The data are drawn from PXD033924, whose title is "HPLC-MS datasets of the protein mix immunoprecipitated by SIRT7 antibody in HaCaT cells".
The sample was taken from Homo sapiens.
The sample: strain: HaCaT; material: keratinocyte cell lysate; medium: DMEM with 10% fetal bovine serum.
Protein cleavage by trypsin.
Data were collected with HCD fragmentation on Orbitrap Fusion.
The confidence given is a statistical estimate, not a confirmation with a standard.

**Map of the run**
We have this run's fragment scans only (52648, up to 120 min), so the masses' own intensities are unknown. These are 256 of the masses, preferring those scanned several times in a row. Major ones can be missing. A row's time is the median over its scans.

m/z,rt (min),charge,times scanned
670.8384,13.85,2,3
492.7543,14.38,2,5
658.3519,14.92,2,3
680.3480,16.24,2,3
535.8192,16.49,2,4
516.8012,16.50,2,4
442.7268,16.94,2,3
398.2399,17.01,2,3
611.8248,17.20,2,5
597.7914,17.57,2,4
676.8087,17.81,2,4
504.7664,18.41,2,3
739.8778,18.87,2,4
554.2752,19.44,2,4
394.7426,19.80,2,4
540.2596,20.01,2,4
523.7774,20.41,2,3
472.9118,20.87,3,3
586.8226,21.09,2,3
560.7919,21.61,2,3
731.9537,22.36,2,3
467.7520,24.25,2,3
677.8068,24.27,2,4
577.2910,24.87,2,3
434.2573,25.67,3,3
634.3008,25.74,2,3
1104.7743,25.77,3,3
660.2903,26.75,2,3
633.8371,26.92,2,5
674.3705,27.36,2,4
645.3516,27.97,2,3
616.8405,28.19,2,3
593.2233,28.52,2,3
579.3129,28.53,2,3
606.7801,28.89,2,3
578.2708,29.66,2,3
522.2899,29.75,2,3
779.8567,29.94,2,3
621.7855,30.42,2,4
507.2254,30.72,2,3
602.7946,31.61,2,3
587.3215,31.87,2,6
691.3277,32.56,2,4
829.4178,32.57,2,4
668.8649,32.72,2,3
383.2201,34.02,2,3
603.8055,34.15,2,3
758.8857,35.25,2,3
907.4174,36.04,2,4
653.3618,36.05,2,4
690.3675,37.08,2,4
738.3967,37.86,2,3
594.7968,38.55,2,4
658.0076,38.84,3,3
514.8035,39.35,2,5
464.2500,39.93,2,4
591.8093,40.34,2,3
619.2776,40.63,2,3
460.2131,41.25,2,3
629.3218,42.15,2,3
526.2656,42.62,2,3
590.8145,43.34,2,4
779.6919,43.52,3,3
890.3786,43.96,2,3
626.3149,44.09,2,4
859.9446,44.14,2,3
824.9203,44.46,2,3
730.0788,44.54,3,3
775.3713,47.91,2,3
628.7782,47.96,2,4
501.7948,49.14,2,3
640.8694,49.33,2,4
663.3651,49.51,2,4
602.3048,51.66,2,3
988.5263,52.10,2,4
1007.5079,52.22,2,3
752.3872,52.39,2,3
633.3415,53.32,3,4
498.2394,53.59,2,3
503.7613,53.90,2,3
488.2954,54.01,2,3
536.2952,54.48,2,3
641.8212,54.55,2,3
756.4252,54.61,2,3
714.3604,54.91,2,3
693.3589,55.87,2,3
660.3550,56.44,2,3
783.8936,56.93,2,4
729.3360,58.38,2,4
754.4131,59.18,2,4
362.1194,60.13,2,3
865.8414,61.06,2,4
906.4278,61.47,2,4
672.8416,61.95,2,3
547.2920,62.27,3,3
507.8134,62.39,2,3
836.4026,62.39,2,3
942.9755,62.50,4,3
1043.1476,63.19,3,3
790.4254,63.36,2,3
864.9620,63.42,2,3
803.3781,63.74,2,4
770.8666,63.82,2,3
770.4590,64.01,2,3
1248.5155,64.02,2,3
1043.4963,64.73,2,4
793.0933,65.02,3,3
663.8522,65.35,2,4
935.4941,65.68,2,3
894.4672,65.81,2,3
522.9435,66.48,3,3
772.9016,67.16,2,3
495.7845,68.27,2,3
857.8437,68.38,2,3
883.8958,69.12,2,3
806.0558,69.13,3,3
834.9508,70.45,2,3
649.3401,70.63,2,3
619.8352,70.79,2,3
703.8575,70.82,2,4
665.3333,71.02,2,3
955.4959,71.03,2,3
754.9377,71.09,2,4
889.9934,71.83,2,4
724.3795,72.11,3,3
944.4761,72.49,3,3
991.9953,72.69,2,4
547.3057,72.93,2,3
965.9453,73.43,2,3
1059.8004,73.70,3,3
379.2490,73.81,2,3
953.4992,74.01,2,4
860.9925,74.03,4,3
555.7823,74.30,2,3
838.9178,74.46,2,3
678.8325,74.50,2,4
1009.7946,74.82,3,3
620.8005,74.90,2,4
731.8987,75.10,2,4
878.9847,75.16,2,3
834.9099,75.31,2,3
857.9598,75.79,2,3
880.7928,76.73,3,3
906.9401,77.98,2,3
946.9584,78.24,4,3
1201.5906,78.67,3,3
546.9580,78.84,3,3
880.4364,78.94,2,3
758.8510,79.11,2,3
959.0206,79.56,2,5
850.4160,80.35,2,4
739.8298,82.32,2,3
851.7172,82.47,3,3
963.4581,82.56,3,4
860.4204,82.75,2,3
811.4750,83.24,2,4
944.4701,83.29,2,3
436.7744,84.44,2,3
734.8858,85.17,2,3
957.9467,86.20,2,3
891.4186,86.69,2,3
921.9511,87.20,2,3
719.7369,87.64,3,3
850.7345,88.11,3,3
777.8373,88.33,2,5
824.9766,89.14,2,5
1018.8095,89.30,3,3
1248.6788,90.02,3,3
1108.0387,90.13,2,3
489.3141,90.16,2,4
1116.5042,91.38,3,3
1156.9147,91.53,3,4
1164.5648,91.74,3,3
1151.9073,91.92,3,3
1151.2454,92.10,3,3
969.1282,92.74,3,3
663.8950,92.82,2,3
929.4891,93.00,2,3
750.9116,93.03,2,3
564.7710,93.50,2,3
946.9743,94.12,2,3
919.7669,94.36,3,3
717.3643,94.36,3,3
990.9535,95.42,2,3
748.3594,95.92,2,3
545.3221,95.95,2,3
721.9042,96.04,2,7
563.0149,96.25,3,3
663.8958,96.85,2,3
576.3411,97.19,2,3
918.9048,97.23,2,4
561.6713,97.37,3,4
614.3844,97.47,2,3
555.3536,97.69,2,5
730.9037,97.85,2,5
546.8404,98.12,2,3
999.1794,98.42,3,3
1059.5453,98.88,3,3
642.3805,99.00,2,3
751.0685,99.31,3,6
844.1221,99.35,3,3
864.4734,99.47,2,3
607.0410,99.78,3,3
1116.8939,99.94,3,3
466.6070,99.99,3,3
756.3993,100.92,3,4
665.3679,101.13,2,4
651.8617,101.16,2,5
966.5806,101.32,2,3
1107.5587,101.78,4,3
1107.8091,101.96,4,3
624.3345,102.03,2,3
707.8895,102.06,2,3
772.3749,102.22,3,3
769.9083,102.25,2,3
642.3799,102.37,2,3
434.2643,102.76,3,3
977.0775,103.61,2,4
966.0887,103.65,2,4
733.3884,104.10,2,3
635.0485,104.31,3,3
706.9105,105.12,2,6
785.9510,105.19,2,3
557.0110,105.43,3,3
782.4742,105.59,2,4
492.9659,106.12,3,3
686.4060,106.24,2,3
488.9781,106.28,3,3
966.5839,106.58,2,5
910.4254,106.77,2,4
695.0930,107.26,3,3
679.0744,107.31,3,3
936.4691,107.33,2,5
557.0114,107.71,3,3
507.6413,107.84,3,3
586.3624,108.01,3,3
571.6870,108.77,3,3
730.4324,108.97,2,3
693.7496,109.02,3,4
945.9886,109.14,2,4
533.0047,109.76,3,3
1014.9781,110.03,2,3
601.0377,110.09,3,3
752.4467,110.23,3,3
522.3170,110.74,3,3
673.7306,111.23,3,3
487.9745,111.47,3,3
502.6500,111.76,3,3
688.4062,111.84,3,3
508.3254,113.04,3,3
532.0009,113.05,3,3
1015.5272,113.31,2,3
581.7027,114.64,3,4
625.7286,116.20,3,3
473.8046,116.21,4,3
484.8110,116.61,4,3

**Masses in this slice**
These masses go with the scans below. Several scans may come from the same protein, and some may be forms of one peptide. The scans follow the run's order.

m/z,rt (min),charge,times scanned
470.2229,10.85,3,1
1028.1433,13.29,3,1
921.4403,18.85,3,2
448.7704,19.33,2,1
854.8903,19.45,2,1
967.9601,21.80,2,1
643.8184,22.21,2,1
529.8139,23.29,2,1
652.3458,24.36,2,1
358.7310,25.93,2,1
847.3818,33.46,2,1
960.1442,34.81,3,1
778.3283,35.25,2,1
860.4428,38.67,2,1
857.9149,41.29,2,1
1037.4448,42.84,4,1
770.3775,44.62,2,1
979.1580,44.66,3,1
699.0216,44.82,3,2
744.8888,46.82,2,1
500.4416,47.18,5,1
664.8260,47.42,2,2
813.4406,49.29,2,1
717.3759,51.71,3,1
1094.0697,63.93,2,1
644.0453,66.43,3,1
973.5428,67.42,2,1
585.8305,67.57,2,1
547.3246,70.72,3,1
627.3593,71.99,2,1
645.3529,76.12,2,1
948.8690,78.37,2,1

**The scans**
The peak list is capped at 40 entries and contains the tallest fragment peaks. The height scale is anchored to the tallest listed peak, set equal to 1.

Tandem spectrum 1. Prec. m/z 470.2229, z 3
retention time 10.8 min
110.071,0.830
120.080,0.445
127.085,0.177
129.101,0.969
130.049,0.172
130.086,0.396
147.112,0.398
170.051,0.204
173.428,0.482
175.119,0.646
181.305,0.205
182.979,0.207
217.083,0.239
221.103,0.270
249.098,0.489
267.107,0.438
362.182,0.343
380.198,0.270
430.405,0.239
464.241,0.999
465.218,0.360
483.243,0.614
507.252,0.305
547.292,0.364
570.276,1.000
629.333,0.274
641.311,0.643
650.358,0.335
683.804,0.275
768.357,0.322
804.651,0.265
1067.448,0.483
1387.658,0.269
Labelled peaks: 110.07 = H immonium, 175.12 = y1, 217.08 = internal SE, 249.10 = b2-H2O, 267.11 = b2, 362.18 = b3-H2O, 380.20 = b3, 483.24 = y4, 570.28 = y5, 641.31 = y6, 768.36 = b7
Peptide: EHLTSEAASGNHR 0.99

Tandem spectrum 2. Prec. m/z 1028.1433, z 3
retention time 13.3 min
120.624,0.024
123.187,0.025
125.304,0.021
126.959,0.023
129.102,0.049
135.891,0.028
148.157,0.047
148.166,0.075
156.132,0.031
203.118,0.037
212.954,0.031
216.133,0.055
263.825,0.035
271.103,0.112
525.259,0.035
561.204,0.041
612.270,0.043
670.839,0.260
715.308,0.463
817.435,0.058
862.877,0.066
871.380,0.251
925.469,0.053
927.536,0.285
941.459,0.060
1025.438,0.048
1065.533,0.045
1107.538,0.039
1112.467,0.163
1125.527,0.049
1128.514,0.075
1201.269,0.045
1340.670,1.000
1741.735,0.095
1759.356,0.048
Labelled peaks: 129.10 = y1-H2O, 1125.53 = y23++, 1128.51 = y11
Peptide: GEQNRTFQAGSPPQEAGQAAEAEDGKGSHK 0.30

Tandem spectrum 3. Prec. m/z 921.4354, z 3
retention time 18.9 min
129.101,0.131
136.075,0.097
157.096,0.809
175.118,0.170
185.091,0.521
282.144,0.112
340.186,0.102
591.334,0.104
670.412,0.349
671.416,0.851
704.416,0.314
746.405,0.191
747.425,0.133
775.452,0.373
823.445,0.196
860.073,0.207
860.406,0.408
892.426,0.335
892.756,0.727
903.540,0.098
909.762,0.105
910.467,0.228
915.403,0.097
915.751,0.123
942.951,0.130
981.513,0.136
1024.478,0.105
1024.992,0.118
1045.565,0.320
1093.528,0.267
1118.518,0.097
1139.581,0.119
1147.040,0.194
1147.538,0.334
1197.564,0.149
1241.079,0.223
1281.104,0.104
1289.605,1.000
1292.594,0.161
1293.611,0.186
Labelled peaks: 136.08 = Y immonium, 157.10 = a2, 175.12 = y1, 185.09 = b2, 282.14 = b3, 823.45 = y8, 860.07 = y26+++, 860.41 = y26+++ isotope, 892.43 = y27+++, 892.76 = y27+++ isotope, 910.47 = y9, 915.75 = precursor-NH3+++, 942.95 = y19++, 981.51 = y10, 1024.48 = y20++, 1118.52 = y22++, 1139.58 = y12, 1147.04 = y23++, 1147.54 = y23++ isotope, 1197.56 = y24++, 1241.08 = y25++, 1281.10 = y26-NH3++, 1289.61 = y26++
Peptide: SPPSTGSTYGSSQKEESAASGGAAYTKR 0.90

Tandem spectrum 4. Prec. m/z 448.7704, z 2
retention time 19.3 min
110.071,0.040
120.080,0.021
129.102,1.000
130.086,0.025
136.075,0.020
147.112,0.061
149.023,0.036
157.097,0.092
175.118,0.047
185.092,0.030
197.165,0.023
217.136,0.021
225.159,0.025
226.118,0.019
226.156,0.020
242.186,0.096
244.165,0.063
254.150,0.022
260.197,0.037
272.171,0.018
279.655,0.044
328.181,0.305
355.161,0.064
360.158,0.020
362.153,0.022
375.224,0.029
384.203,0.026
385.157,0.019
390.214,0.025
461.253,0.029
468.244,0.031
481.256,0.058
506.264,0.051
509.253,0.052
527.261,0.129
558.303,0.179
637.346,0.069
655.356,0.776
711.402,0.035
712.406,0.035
Labelled peaks: 129.10 = y1-H2O, 130.09 = y1-NH3, 147.11 = y1, 225.16 = b2-NH3, 226.12 = internal PAG, 226.16 = internal KP, 242.19 = b2, 279.66 = y5++, 328.18 = y6++, 390.21 = y3, 461.25 = y4, 509.25 = internal PPAGW, 558.30 = y5, 655.36 = y6
Peptide: LKPPAGWK 0.99

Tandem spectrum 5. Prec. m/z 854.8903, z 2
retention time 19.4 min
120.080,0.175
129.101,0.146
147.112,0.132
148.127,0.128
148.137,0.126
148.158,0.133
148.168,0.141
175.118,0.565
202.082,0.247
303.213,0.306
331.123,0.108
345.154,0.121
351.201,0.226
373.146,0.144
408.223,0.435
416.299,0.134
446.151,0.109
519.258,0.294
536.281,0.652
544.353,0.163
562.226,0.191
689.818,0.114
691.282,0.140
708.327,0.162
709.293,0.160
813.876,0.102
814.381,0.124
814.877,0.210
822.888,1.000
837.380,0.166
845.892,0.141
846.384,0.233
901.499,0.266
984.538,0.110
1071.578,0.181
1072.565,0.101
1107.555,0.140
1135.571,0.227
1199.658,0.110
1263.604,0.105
Labelled peaks: 175.12 = y1, 202.08 = b2, 303.21 = y2, 331.12 = b3, 416.30 = y3, 446.15 = b4, 544.35 = y4, 689.82 = y11++, 822.89 = precursor-CH4SO++, 845.89 = precursor-H2O++, 846.38 = precursor-NH3++, 901.50 = y7, 984.54 = y8-CH4SO, 1135.57 = y9, 1263.60 = y10
Peptide: SNEDQSM[Oxidation]GNWQIKR 0.99

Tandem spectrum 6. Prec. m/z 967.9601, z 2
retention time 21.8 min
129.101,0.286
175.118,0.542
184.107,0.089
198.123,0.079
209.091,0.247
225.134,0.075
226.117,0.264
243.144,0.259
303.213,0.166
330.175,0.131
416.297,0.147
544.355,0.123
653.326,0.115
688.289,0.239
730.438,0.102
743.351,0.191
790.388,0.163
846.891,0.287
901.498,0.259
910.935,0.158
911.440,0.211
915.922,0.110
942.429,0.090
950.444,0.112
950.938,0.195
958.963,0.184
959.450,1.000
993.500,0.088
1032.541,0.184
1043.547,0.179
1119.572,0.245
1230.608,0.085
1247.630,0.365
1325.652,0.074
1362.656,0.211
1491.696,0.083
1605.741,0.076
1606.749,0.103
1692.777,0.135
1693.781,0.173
Relative to scan 5, this peptide measures about 226.14 Da heavier. Shared peaks include that scan's y1, y2, y3, y4 and y7.
Labelled peaks: 175.12 = y1, 225.13 = b2-H2O, 226.12 = b2-NH3, 243.14 = b2, 303.21 = y2, 330.18 = b3, 416.30 = y3, 544.36 = y4, 688.29 = b6, 730.44 = y5, 846.89 = y14++, 901.50 = y7, 910.94 = y15++, 911.44 = y15++ isotope, 958.96 = precursor-H2O++, 959.45 = precursor-NH3++, 1032.54 = y8, 1119.57 = y9, 1230.61 = y10-NH3, 1247.63 = y10, 1362.66 = y11, 1491.70 = y12, 1605.74 = y13, 1606.75 = y13 isotope, 1692.78 = y14, 1693.78 = y14 isotope
Peptide: NKSNEDQSMGNWQIKR 0.99

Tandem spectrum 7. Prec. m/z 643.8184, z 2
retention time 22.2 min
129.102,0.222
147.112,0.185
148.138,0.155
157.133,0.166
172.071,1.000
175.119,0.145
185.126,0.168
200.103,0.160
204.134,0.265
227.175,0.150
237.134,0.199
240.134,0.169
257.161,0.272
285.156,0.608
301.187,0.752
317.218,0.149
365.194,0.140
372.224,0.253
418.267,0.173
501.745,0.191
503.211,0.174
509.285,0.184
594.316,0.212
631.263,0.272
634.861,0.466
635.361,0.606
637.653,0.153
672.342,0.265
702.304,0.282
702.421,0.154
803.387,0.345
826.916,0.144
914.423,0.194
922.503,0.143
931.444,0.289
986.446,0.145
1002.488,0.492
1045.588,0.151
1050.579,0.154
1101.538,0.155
Labelled peaks: 129.10 = y1-H2O, 147.11 = y1, 172.07 = b2, 200.10 = internal AQ, 204.13 = y2, 257.16 = a3, 285.16 = b3, 301.19 = y3, 372.22 = y4, 501.75 = y9++, 509.29 = y5, 672.34 = y6, 803.39 = y7, 914.42 = y8-NH3, 931.44 = y8, 986.45 = b9, 1002.49 = y9
Peptide: GNIAQMYHAPGK 0.99

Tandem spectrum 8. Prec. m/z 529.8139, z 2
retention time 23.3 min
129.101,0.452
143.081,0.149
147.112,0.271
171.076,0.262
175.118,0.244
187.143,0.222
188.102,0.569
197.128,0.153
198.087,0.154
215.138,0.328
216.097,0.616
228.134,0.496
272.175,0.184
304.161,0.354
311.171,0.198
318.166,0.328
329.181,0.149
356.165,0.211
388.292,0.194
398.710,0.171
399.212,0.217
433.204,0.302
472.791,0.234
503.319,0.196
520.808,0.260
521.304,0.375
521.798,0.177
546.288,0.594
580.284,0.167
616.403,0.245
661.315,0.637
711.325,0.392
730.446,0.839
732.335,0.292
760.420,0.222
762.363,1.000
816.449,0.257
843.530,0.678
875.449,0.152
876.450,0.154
Labelled peaks: 129.10 = y1-H2O, 147.11 = y1, 188.10 = a2, 198.09 = b2-H2O, 216.10 = b2, 311.17 = b3-H2O, 329.18 = b3, 388.29 = y3, 472.79 = y8++, 503.32 = y4, 520.81 = precursor-H2O++, 521.30 = precursor-NH3++, 616.40 = y5, 730.45 = y6, 843.53 = y7
Peptide: NTLNIDKLK 0.99

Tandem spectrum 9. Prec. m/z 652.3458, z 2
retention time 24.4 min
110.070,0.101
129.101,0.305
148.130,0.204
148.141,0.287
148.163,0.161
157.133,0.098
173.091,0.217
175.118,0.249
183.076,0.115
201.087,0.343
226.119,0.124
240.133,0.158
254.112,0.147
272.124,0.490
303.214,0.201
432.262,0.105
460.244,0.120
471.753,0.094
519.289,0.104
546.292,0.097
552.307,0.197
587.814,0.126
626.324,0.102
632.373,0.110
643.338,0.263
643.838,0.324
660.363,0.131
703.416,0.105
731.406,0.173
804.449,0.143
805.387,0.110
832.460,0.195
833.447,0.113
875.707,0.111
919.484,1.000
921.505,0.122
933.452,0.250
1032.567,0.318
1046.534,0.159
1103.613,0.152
Labelled peaks: 173.09 = a2, 175.12 = y1, 183.08 = b2-H2O, 201.09 = b2, 254.11 = b3-H2O, 272.12 = b3, 303.21 = y2, 432.26 = y3, 460.24 = y8++, 519.29 = y4, 552.31 = y10++, 632.37 = y5, 643.34 = precursor-H2O++, 643.84 = precursor-NH3++, 703.42 = y6, 804.45 = y7, 919.48 = y8, 1032.57 = y9, 1103.61 = y10
Peptide: EAALS[Formyl]TALSEKR 0.50; alternatively EAALST[Formyl]ALSEKR 0.35
Positional isomers that this scan does not fully resolve.

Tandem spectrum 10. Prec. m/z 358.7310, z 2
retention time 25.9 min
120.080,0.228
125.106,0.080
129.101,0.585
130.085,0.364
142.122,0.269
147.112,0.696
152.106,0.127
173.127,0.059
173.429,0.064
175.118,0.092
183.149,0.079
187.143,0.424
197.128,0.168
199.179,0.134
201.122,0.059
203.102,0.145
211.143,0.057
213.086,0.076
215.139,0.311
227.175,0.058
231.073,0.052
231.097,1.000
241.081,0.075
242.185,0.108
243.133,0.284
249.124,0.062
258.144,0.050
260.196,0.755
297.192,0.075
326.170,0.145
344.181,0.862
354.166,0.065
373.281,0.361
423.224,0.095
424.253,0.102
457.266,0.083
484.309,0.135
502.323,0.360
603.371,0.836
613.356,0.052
Labelled peaks: no ion series assigned
Peptide: not identified

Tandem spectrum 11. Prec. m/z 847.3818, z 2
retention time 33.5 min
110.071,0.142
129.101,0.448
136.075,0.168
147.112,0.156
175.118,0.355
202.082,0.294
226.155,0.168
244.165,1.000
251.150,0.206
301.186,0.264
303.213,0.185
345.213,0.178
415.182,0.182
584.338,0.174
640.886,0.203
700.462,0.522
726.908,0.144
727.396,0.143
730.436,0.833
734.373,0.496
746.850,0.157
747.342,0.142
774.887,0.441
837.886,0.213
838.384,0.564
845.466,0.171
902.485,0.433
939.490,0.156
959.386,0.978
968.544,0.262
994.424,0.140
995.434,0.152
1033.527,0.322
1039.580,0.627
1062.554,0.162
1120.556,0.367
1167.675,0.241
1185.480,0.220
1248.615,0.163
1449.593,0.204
Compared with scan 5, this peptide measures about 15.02 Da lighter. Shared peaks include scan 5's b2, y1 and y2. Moved by the same mass: scan 5's y9 to 1120.56.
Labelled peaks: 175.12 = y1, 202.08 = b2, 303.21 = y2, 730.44 = y5, 746.85 = y12++, 838.38 = precursor-H2O++, 845.47 = y6, 902.49 = y7, 1033.53 = y8, 1120.56 = y9, 1248.62 = y10
Peptide: SNEDQSMGN[Deamidated]WQIKR 0.98

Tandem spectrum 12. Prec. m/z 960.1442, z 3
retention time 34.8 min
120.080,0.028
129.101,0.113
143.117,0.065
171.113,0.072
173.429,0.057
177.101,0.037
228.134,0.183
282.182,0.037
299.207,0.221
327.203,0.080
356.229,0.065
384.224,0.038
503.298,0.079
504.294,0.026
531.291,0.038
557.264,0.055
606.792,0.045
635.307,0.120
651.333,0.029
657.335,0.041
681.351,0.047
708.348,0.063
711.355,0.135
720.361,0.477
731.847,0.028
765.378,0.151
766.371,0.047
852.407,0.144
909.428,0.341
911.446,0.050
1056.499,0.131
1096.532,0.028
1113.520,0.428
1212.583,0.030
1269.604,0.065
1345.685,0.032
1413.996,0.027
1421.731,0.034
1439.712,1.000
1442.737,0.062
Labelled peaks: 129.10 = y1-H2O, 143.12 = internal LG-CO, 171.11 = internal LG, 228.13 = internal GGL, 299.21 = internal LGK, 356.23 = internal GLGK, 606.79 = y10++, 635.31 = y11++, 711.36 = b15-H2O++, 720.36 = b15++, 1212.58 = y10, 1269.60 = y11, 1421.73 = y13-H2O, 1439.71 = b15
Peptide: MSGTSKESLGHGGLPGLGKTC[+71.0371]LTTMDTK 0.60

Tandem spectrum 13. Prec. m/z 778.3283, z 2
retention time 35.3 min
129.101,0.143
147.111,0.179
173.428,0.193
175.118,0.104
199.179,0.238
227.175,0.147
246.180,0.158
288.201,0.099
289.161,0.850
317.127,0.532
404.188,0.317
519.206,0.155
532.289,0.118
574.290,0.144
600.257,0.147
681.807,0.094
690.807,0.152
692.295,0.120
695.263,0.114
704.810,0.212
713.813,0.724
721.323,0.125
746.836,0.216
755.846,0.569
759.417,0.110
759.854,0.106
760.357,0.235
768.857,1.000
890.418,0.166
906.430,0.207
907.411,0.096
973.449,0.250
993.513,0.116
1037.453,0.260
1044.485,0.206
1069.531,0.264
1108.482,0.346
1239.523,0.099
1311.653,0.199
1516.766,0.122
Labelled peaks: 175.12 = y1, 289.16 = y2, 317.13 = b3, 404.19 = y3, 519.21 = b5, 574.29 = y5, 890.42 = y9, 973.45 = y10-CH4SO, 1037.45 = y10, 1044.49 = y11-CH4SO, 1108.48 = y11, 1239.52 = y12
Peptide: MGQMAM[Oxidation]GGAMGIN[Deamidated]NR 0.80; alternatively MGQMAMGGAM[Oxidation]GIN[Deamidated]NR 0.15
Positional isomers that this scan does not fully resolve.

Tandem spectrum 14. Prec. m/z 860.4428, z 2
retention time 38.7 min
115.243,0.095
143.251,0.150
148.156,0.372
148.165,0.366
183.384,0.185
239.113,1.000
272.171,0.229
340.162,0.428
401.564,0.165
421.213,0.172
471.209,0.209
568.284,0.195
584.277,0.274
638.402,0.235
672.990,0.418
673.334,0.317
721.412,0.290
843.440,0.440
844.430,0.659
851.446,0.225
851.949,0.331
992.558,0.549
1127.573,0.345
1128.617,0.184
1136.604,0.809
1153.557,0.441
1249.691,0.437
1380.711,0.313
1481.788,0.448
Labelled peaks: 239.11 = b2, 272.17 = y2, 340.16 = b3, 471.21 = b4, 584.28 = b5, 638.40 = y6, 851.45 = precursor-H2O++, 851.95 = precursor-NH3++, 992.56 = y9, 1136.60 = y11, 1249.69 = y12, 1380.71 = y13, 1481.79 = y14
Peptide: THTMLGSPEQPGVIPR 0.90

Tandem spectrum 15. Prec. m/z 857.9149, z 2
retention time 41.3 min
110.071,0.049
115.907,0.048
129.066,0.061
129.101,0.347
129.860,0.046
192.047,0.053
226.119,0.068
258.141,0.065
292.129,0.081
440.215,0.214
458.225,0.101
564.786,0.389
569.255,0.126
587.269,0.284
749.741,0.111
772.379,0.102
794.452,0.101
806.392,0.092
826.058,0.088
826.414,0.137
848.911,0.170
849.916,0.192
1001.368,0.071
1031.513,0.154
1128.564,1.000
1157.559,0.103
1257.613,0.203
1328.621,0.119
Labelled peaks: 226.12 = internal PQ, 440.22 = b4-H2O, 458.23 = b4, 564.79 = y10++, 569.26 = b5-H2O, 587.27 = b5, 806.39 = y7, 848.91 = precursor-H2O++, 1031.51 = y9, 1128.56 = y10, 1257.61 = y11
Peptide: EEKAEPPQAMNALMR 0.90

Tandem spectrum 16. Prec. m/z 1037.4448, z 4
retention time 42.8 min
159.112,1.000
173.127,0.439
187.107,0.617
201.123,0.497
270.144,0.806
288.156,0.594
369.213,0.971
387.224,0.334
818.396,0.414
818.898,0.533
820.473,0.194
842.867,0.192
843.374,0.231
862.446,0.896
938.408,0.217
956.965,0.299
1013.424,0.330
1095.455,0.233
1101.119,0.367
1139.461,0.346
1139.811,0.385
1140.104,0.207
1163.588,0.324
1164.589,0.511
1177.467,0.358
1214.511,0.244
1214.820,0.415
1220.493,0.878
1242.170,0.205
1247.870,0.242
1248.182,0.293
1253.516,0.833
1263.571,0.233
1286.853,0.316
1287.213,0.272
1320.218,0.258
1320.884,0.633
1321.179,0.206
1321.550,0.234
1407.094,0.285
Labelled peaks: 159.11 = a2, 173.13 = internal VT-CO, 187.11 = b2, 201.12 = internal VT, 270.14 = b3-H2O, 288.16 = b3, 369.21 = b4-H2O, 387.22 = b4, 862.45 = y7, 1220.49 = y32+++, 1253.52 = y33+++, 1320.22 = y35+++
Peptide: SVTVVEDDEDEDGDDLLHHHHGSHC[+71.0371]SSSGDPAEYNLR isolated at M+2 0.60

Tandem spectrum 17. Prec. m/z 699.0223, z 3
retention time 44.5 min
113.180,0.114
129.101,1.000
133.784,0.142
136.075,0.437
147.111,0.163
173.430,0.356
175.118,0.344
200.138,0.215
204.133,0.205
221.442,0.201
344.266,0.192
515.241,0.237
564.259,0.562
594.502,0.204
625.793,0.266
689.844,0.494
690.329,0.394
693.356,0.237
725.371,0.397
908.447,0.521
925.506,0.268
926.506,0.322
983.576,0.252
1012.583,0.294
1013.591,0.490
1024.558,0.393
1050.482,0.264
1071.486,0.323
Labelled peaks: 129.10 = y1-H2O, 136.08 = Y immonium, 147.11 = y1, 204.13 = y2, 515.24 = b4, 564.26 = y6, 693.36 = precursor-NH3+++, 725.37 = b6, 908.45 = y9, 925.51 = b8, 1024.56 = b9, 1071.49 = y10
Peptide: [+42.0106]-AC[+71.0371]ARPLISVYSEKGESSGK 0.90

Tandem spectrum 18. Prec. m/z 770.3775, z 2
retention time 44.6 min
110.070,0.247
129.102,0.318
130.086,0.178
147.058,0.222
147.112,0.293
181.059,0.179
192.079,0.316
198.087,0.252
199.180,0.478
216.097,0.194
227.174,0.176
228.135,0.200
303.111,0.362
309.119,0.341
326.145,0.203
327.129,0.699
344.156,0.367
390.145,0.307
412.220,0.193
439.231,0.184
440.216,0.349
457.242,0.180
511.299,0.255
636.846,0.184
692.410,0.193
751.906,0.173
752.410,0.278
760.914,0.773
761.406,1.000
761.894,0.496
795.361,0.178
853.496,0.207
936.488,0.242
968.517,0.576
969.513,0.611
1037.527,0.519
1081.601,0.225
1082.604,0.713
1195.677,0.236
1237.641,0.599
Labelled peaks: 129.10 = y1-H2O, 130.09 = y1-NH3, 147.06 = a1, 147.11 = y1, 303.11 = b2, 390.15 = b3, 692.41 = y5, 936.49 = y7, 1037.53 = y8, 1237.64 = y10
Peptide: C[+71.0371]QSLTEDLEFRK 0.90
Another precursor seems to contribute: QSQLIDTLQHQVK, charge 2, m/z 769.42; its peaks: 216.10 = b2, 344.16 = b3, 457.24 = b4, 511.30 = y4, 968.52 = y8, 1081.60 = y9

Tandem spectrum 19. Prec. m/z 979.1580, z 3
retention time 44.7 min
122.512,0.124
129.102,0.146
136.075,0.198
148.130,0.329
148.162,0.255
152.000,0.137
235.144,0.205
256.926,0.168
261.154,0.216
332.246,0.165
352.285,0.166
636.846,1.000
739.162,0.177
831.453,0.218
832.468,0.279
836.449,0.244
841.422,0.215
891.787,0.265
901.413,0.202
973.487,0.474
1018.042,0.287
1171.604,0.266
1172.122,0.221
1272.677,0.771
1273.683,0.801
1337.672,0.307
Labelled peaks: 129.10 = y1-H2O, 136.08 = Y immonium, 235.14 = a2, 261.15 = y2, 836.45 = y14++, 891.79 = y23+++, 901.41 = b8, 973.49 = precursor-NH3+++, 1018.04 = y17++, 1171.60 = y20++
Peptide: YVDSEGHLYTVPIREQGNIYKPN[Deamidated]NK 0.40; alternatively YVDSEGHLYTVPIREQGN[Deamidated]IYKPNNK 0.10; alternatively YVDSEGHLYTVPIREQGNIYKPNN[Deamidated]K 0.05
Positional isomers that this scan does not fully resolve.

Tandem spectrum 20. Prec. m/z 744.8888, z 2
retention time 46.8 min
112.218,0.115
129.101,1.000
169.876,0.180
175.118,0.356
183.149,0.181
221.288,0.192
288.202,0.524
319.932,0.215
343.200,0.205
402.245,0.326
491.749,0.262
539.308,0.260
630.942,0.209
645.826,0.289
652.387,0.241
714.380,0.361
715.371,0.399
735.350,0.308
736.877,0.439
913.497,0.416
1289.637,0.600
Labelled peaks: 175.12 = y1, 402.25 = y3, 539.31 = y4, 652.39 = y5, 913.50 = y7, 1289.64 = y10
Peptide: AKDNFNFLHLNR 0.98

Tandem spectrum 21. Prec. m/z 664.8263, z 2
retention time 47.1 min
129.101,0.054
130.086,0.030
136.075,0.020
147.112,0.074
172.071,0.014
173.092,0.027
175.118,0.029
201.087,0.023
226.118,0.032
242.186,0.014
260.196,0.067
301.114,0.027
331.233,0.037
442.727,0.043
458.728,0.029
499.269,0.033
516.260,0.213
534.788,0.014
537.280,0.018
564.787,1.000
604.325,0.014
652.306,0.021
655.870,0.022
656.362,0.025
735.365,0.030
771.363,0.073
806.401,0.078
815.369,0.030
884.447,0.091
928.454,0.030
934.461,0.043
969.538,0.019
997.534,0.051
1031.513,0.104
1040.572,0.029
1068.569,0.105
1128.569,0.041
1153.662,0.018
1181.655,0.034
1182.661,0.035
Against scan 15, the neutral mass is about 386.18 Da lighter. The peaks in common include that scan's y7, y9, y10 and y10++. Shifted by that mass: that scan's b5 to 201.09 (b2 here).
Labelled peaks: 173.09 = a2, 175.12 = y1, 201.09 = b2, 226.12 = internal PQ, 516.26 = y9++, 564.79 = y10++, 604.33 = y5, 735.37 = y6, 806.40 = y7, 934.46 = y8, 1031.51 = y9, 1128.57 = y10
Peptide: AEPPQAMNALMR 0.99

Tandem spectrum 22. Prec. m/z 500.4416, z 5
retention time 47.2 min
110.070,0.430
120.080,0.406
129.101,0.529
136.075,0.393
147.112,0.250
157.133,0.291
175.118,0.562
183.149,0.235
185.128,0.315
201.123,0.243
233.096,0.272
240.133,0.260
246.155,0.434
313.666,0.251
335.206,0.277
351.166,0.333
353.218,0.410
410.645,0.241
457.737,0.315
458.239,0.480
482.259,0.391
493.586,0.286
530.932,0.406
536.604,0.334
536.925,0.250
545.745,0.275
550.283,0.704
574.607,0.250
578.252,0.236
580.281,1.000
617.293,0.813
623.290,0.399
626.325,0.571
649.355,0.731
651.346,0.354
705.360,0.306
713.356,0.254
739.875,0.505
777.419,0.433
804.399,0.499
Labelled peaks: 110.07 = H immonium, 175.12 = y1, 240.13 = b2-H2O, 353.22 = b3-H2O, 457.74 = y7++, 482.26 = b4-H2O, 493.59 = y12+++, 536.60 = y13+++, 550.28 = y4, 574.61 = b14+++, 580.28 = y14+++, 617.29 = b15+++, 623.29 = y15+++, 649.36 = y5, 739.88 = y12++, 777.42 = y6, 804.40 = y13++
Peptide: EKLEMEMEAARHEHQVMLMR 0.90

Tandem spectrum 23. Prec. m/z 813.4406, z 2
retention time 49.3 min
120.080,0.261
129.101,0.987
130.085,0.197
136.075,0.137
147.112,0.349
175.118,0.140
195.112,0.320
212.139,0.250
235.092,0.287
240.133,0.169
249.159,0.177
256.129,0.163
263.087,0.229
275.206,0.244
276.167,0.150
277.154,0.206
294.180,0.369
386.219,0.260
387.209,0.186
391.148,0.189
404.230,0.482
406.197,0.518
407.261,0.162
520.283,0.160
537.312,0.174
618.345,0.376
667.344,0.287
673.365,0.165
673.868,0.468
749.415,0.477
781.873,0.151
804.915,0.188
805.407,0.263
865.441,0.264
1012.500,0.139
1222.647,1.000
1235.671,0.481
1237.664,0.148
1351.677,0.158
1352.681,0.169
Labelled peaks: 120.08 = F immonium, 129.10 = y1-H2O, 130.09 = y1-NH3, 147.11 = y1, 275.21 = y2, 276.17 = b2, 386.22 = b3-H2O, 387.21 = b3-NH3, 404.23 = b3, 667.34 = b12-H2O++, 804.92 = precursor-NH3++, 865.44 = y8, 1012.50 = y9, 1222.65 = b11, 1351.68 = b12, 1352.68 = b12 isotope
Peptide: KFQPLFGDFAAEKK 0.99

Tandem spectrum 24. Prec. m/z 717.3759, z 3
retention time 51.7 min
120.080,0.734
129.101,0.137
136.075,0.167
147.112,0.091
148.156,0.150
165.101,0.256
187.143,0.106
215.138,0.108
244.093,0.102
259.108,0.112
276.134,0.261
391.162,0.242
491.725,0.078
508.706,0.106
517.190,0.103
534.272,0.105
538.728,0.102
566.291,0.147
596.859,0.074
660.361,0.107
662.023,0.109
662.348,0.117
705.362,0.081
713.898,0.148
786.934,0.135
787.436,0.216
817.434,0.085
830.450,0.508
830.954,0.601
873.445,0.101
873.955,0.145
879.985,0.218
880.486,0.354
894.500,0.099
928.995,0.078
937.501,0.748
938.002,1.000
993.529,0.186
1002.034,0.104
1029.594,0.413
Labelled peaks: 120.08 = F immonium, 136.08 = Y immonium, 147.11 = y1, 244.09 = internal QD, 259.11 = b2-NH3, 276.13 = b2, 391.16 = b3, 596.86 = y10++, 713.90 = y12++, 787.44 = y13++, 830.95 = y14++, 880.49 = y15++, 929.00 = y16-H2O++, 938.00 = y16++, 993.53 = y17-NH3++, 1002.03 = y17++
Peptide: FQDVSFAYPN[Deamidated]RPDRPVLK 0.80

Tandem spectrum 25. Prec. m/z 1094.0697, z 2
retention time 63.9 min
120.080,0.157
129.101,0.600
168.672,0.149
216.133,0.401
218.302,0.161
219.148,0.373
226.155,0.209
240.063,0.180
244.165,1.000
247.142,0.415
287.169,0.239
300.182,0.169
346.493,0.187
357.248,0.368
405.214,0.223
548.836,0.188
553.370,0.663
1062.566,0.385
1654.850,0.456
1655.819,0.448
Labelled peaks: 120.08 = F immonium, 129.10 = y1-H2O, 216.13 = internal SK, 219.15 = a2, 226.16 = y2-H2O, 244.17 = y2, 247.14 = b2, 287.17 = internal ASK, 357.25 = y3, 405.21 = b4, 553.37 = y5, 1654.85 = y14
Peptide: FVASKPLEEEEM[Oxidation]EVPVLPK 0.90

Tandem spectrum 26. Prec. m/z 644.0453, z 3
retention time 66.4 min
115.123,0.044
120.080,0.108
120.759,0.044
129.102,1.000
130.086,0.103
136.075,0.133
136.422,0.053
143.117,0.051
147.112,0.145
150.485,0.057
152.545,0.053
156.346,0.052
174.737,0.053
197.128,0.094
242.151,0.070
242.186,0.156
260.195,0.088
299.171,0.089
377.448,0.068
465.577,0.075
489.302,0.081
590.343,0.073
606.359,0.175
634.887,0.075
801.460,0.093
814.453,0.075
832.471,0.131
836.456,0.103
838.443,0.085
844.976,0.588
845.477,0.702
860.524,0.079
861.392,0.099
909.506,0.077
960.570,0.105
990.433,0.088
Labelled peaks: 129.10 = y1-H2O, 130.09 = y1-NH3, 147.11 = y1, 242.19 = b2, 260.20 = y2, 489.30 = y4, 801.46 = y14++, 814.45 = y7-H2O, 832.47 = y7, 836.46 = y15-NH3++, 844.98 = y15++, 845.48 = y15++ isotope, 960.57 = y8
Peptide: LKSSELQAIKTELTQIK 0.90

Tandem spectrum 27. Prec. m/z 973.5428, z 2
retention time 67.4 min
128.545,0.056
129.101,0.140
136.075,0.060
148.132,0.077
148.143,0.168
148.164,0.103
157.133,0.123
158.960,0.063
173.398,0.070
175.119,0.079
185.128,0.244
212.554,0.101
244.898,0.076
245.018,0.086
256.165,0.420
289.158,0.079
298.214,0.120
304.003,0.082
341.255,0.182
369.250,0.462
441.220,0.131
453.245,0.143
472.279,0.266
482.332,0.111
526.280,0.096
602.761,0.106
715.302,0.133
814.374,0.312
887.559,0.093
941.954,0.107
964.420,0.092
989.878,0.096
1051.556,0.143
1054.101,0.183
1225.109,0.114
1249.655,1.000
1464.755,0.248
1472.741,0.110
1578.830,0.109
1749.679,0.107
Labelled peaks: 157.13 = a2, 175.12 = y1, 185.13 = b2, 256.17 = b3, 298.21 = internal LAI, 341.26 = a4, 369.25 = b4, 441.22 = y3, 482.33 = b5, 526.28 = y9++, 1051.56 = y9, 1249.66 = y11, 1464.76 = y13
Peptide: ALAILSQPTPSLVVDHER 0.90

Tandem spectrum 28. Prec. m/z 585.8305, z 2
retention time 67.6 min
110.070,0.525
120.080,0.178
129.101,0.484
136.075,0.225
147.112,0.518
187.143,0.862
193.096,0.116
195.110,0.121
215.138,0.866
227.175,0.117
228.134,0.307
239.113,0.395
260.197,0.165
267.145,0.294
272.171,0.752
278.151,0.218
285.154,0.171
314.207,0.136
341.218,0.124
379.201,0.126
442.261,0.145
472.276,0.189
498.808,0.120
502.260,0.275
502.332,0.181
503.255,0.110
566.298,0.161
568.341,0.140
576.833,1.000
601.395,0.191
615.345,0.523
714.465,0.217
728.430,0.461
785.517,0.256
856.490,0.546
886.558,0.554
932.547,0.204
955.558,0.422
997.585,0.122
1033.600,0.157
Labelled peaks: 110.07 = H immonium, 129.10 = y1-H2O, 147.11 = y1, 239.11 = b2, 278.15 = y2, 379.20 = y3, 566.30 = b5, 576.83 = precursor-H2O++, 932.55 = y8, 1033.60 = y9
Peptide: HTIVDILTMK 0.99
Another precursor seems to contribute: TLVQILTEPR, charge 2, m/z 585.35; its peaks: 215.14 = b2, 272.17 = y2, 314.21 = b3, 502.26 = y4, 615.35 = y5, 728.43 = y6, 856.49 = y7, 955.56 = y8

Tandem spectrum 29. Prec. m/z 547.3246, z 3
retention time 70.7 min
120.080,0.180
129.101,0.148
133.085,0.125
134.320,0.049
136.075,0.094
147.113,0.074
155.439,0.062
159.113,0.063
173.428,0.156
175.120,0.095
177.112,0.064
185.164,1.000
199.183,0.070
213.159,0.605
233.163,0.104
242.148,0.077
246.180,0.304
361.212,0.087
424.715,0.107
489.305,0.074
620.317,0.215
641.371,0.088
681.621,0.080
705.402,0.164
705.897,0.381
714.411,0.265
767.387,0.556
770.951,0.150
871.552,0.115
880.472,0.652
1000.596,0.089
Labelled peaks: 129.10 = y1-H2O, 147.11 = y1, 185.16 = a2, 213.16 = b2, 242.15 = internal IQ, 246.18 = y2, 361.21 = y3, 489.31 = y4, 641.37 = y12-H2O++, 705.40 = y13-H2O++, 705.90 = y13-NH3++, 714.41 = y13++, 770.95 = y14++, 871.55 = y8, 1000.60 = y9
Peptide: VIQEGLEGLVLKDVK 0.99

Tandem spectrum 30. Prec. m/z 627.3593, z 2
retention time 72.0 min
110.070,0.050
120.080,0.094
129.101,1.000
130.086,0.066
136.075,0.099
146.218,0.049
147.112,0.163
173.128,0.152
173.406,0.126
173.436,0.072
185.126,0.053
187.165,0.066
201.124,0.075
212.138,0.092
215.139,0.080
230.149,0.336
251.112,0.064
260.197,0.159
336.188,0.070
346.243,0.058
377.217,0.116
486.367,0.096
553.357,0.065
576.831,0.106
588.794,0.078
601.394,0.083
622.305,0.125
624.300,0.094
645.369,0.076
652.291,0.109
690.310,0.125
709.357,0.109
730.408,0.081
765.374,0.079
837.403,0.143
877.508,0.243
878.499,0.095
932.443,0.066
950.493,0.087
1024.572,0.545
Labelled peaks: 120.08 = F immonium, 129.10 = y1-H2O, 130.09 = y1-NH3, 147.11 = y1, 212.14 = b2-H2O, 230.15 = b2, 260.20 = y2, 377.22 = b3, 486.37 = y4, 576.83 = y9++, 601.39 = y5, 877.51 = y7, 1024.57 = y8
Peptide: TKFFEDLILK 0.99

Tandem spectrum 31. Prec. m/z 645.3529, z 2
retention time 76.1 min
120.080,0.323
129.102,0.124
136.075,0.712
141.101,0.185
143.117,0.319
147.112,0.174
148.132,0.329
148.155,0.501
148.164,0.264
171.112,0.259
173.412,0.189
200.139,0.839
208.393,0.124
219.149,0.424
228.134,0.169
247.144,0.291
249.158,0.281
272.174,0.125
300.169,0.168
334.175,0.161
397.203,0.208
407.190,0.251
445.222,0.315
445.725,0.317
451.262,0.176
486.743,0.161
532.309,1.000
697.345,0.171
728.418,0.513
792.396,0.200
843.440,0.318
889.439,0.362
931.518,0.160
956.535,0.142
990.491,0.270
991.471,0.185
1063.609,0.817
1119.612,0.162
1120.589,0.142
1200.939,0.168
Labelled peaks: 129.10 = y1-H2O, 136.08 = Y immonium, 143.12 = a2, 147.11 = y1, 171.11 = b2, 334.18 = b3, 728.42 = y6, 843.44 = y7, 956.54 = y8, 1119.61 = y9
Peptide: GIYIDPEILEK 0.99

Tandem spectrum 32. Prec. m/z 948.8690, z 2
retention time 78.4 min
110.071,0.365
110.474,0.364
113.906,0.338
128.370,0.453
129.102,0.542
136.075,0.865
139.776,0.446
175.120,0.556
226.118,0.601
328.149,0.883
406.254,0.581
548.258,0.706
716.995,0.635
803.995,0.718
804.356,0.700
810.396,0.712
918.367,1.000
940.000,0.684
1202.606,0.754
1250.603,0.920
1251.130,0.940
Labelled peaks: no ion series assigned
Peptide: unassigned

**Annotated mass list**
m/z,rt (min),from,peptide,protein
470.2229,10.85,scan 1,EHLTSEAASGNHR,UACA
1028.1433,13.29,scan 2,GEQNRTFQAGSPPQEAGQAAEAEDGKGSHK (only a guess),-
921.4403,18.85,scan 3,SPPSTGSTYGSSQKEESAASGGAAYTKR,THRAP3
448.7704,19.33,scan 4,LKPPAGWK,PWP2
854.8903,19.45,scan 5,SNEDQSM[Oxidation]GNWQIKR,LMNA
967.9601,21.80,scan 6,NKSNEDQSMGNWQIKR,LMNA
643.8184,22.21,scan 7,GNIAQMYHAPGK,PWP2
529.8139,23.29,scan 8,NTLNIDKLK,NUP58
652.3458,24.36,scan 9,EAALS[Formyl]TALSEKR (site uncertain),LMNA
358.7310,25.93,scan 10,unknown,-
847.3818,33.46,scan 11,SNEDQSMGN[Deamidated]WQIKR,LMNA
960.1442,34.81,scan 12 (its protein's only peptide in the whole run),MSGTSKESLGHGGLPGLGKTC[+71.0371]LTTMDTK (uncertain),"MYLK3, if the peptide is right (rests on one peptide)"
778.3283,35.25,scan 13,MGQMAM[Oxidation]GGAMGIN[Deamidated]NR (site uncertain),NONO
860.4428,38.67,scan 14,THTMLGSPEQPGVIPR,KIF22
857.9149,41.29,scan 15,EEKAEPPQAMNALMR,ILF3
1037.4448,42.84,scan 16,SVTVVEDDEDEDGDDLLHHHHGSHC[+71.0371]SSSGDPAEYNLR isolated at M+2 (uncertain),"LMNA, if the peptide is right"
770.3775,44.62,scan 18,C[+71.0371]QSLTEDLEFRK,LMNB1
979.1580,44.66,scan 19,YVDSEGHLYTVPIREQGNIYKPN[Deamidated]NK (only a guess),"CAV1, if the peptide is right"
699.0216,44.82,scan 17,[+42.0106]-AC[+71.0371]ARPLISVYSEKGESSGK,RPL4
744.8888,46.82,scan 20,AKDNFNFLHLNR,ATAD2
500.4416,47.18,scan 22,EKLEMEMEAARHEHQVMLMR,NONO
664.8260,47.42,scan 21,AEPPQAMNALMR,ILF3
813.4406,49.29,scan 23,KFQPLFGDFAAEKK,RRS1
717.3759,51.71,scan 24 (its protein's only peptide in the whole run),FQDVSFAYPN[Deamidated]RPDRPVLK (uncertain),"TAP2, if the peptide is right (rests on one peptide)"
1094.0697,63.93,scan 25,FVASKPLEEEEM[Oxidation]EVPVLPK,NUP153
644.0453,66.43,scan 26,LKSSELQAIKTELTQIK,RALY
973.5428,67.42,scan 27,ALAILSQPTPSLVVDHER,ATAD2
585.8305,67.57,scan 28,HTIVDILTMK,CKAP2
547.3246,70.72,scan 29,VIQEGLEGLVLKDVK,LIG3
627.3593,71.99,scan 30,TKFFEDLILK,ATAD2
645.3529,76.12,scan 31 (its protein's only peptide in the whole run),GIYIDPEILEK,CENPI (rests on one peptide)
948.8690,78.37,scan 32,unknown,-

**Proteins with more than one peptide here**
- Scans 4 and 7: 2 peptides of Periodic tryptophan protein 2 homolog (PWP2, Q15269). These scans cover residues 116-127 and 226-233 of its 919 residues.
- Scans 5, 6, 9 and 11: 3 peptides of Prelamin-A/C (LMNA, P02545). These scans cover residues 145-156 and 456-471 of its 664 residues. Scan 16 may belong here too.
- Scans 13 and 22: 2 peptides of Non-POU domain-containing octamer-binding protein (NONO, Q15233). These scans cover residues 294-313 and 384-398 of its 471 residues.
- Scans 15 and 21: 2 peptides of Interleukin enhancer-binding factor 3 (ILF3, Q12906). These scans cover residues 394-408 of its 894 residues.
- Scans 20, 27 and 30: 3 peptides of ATPase family AAA domain-containing protein 2 (ATAD2, Q6PL18). These scans cover residues 771-782, 930-939 and 1315-1332 of its 1390 residues.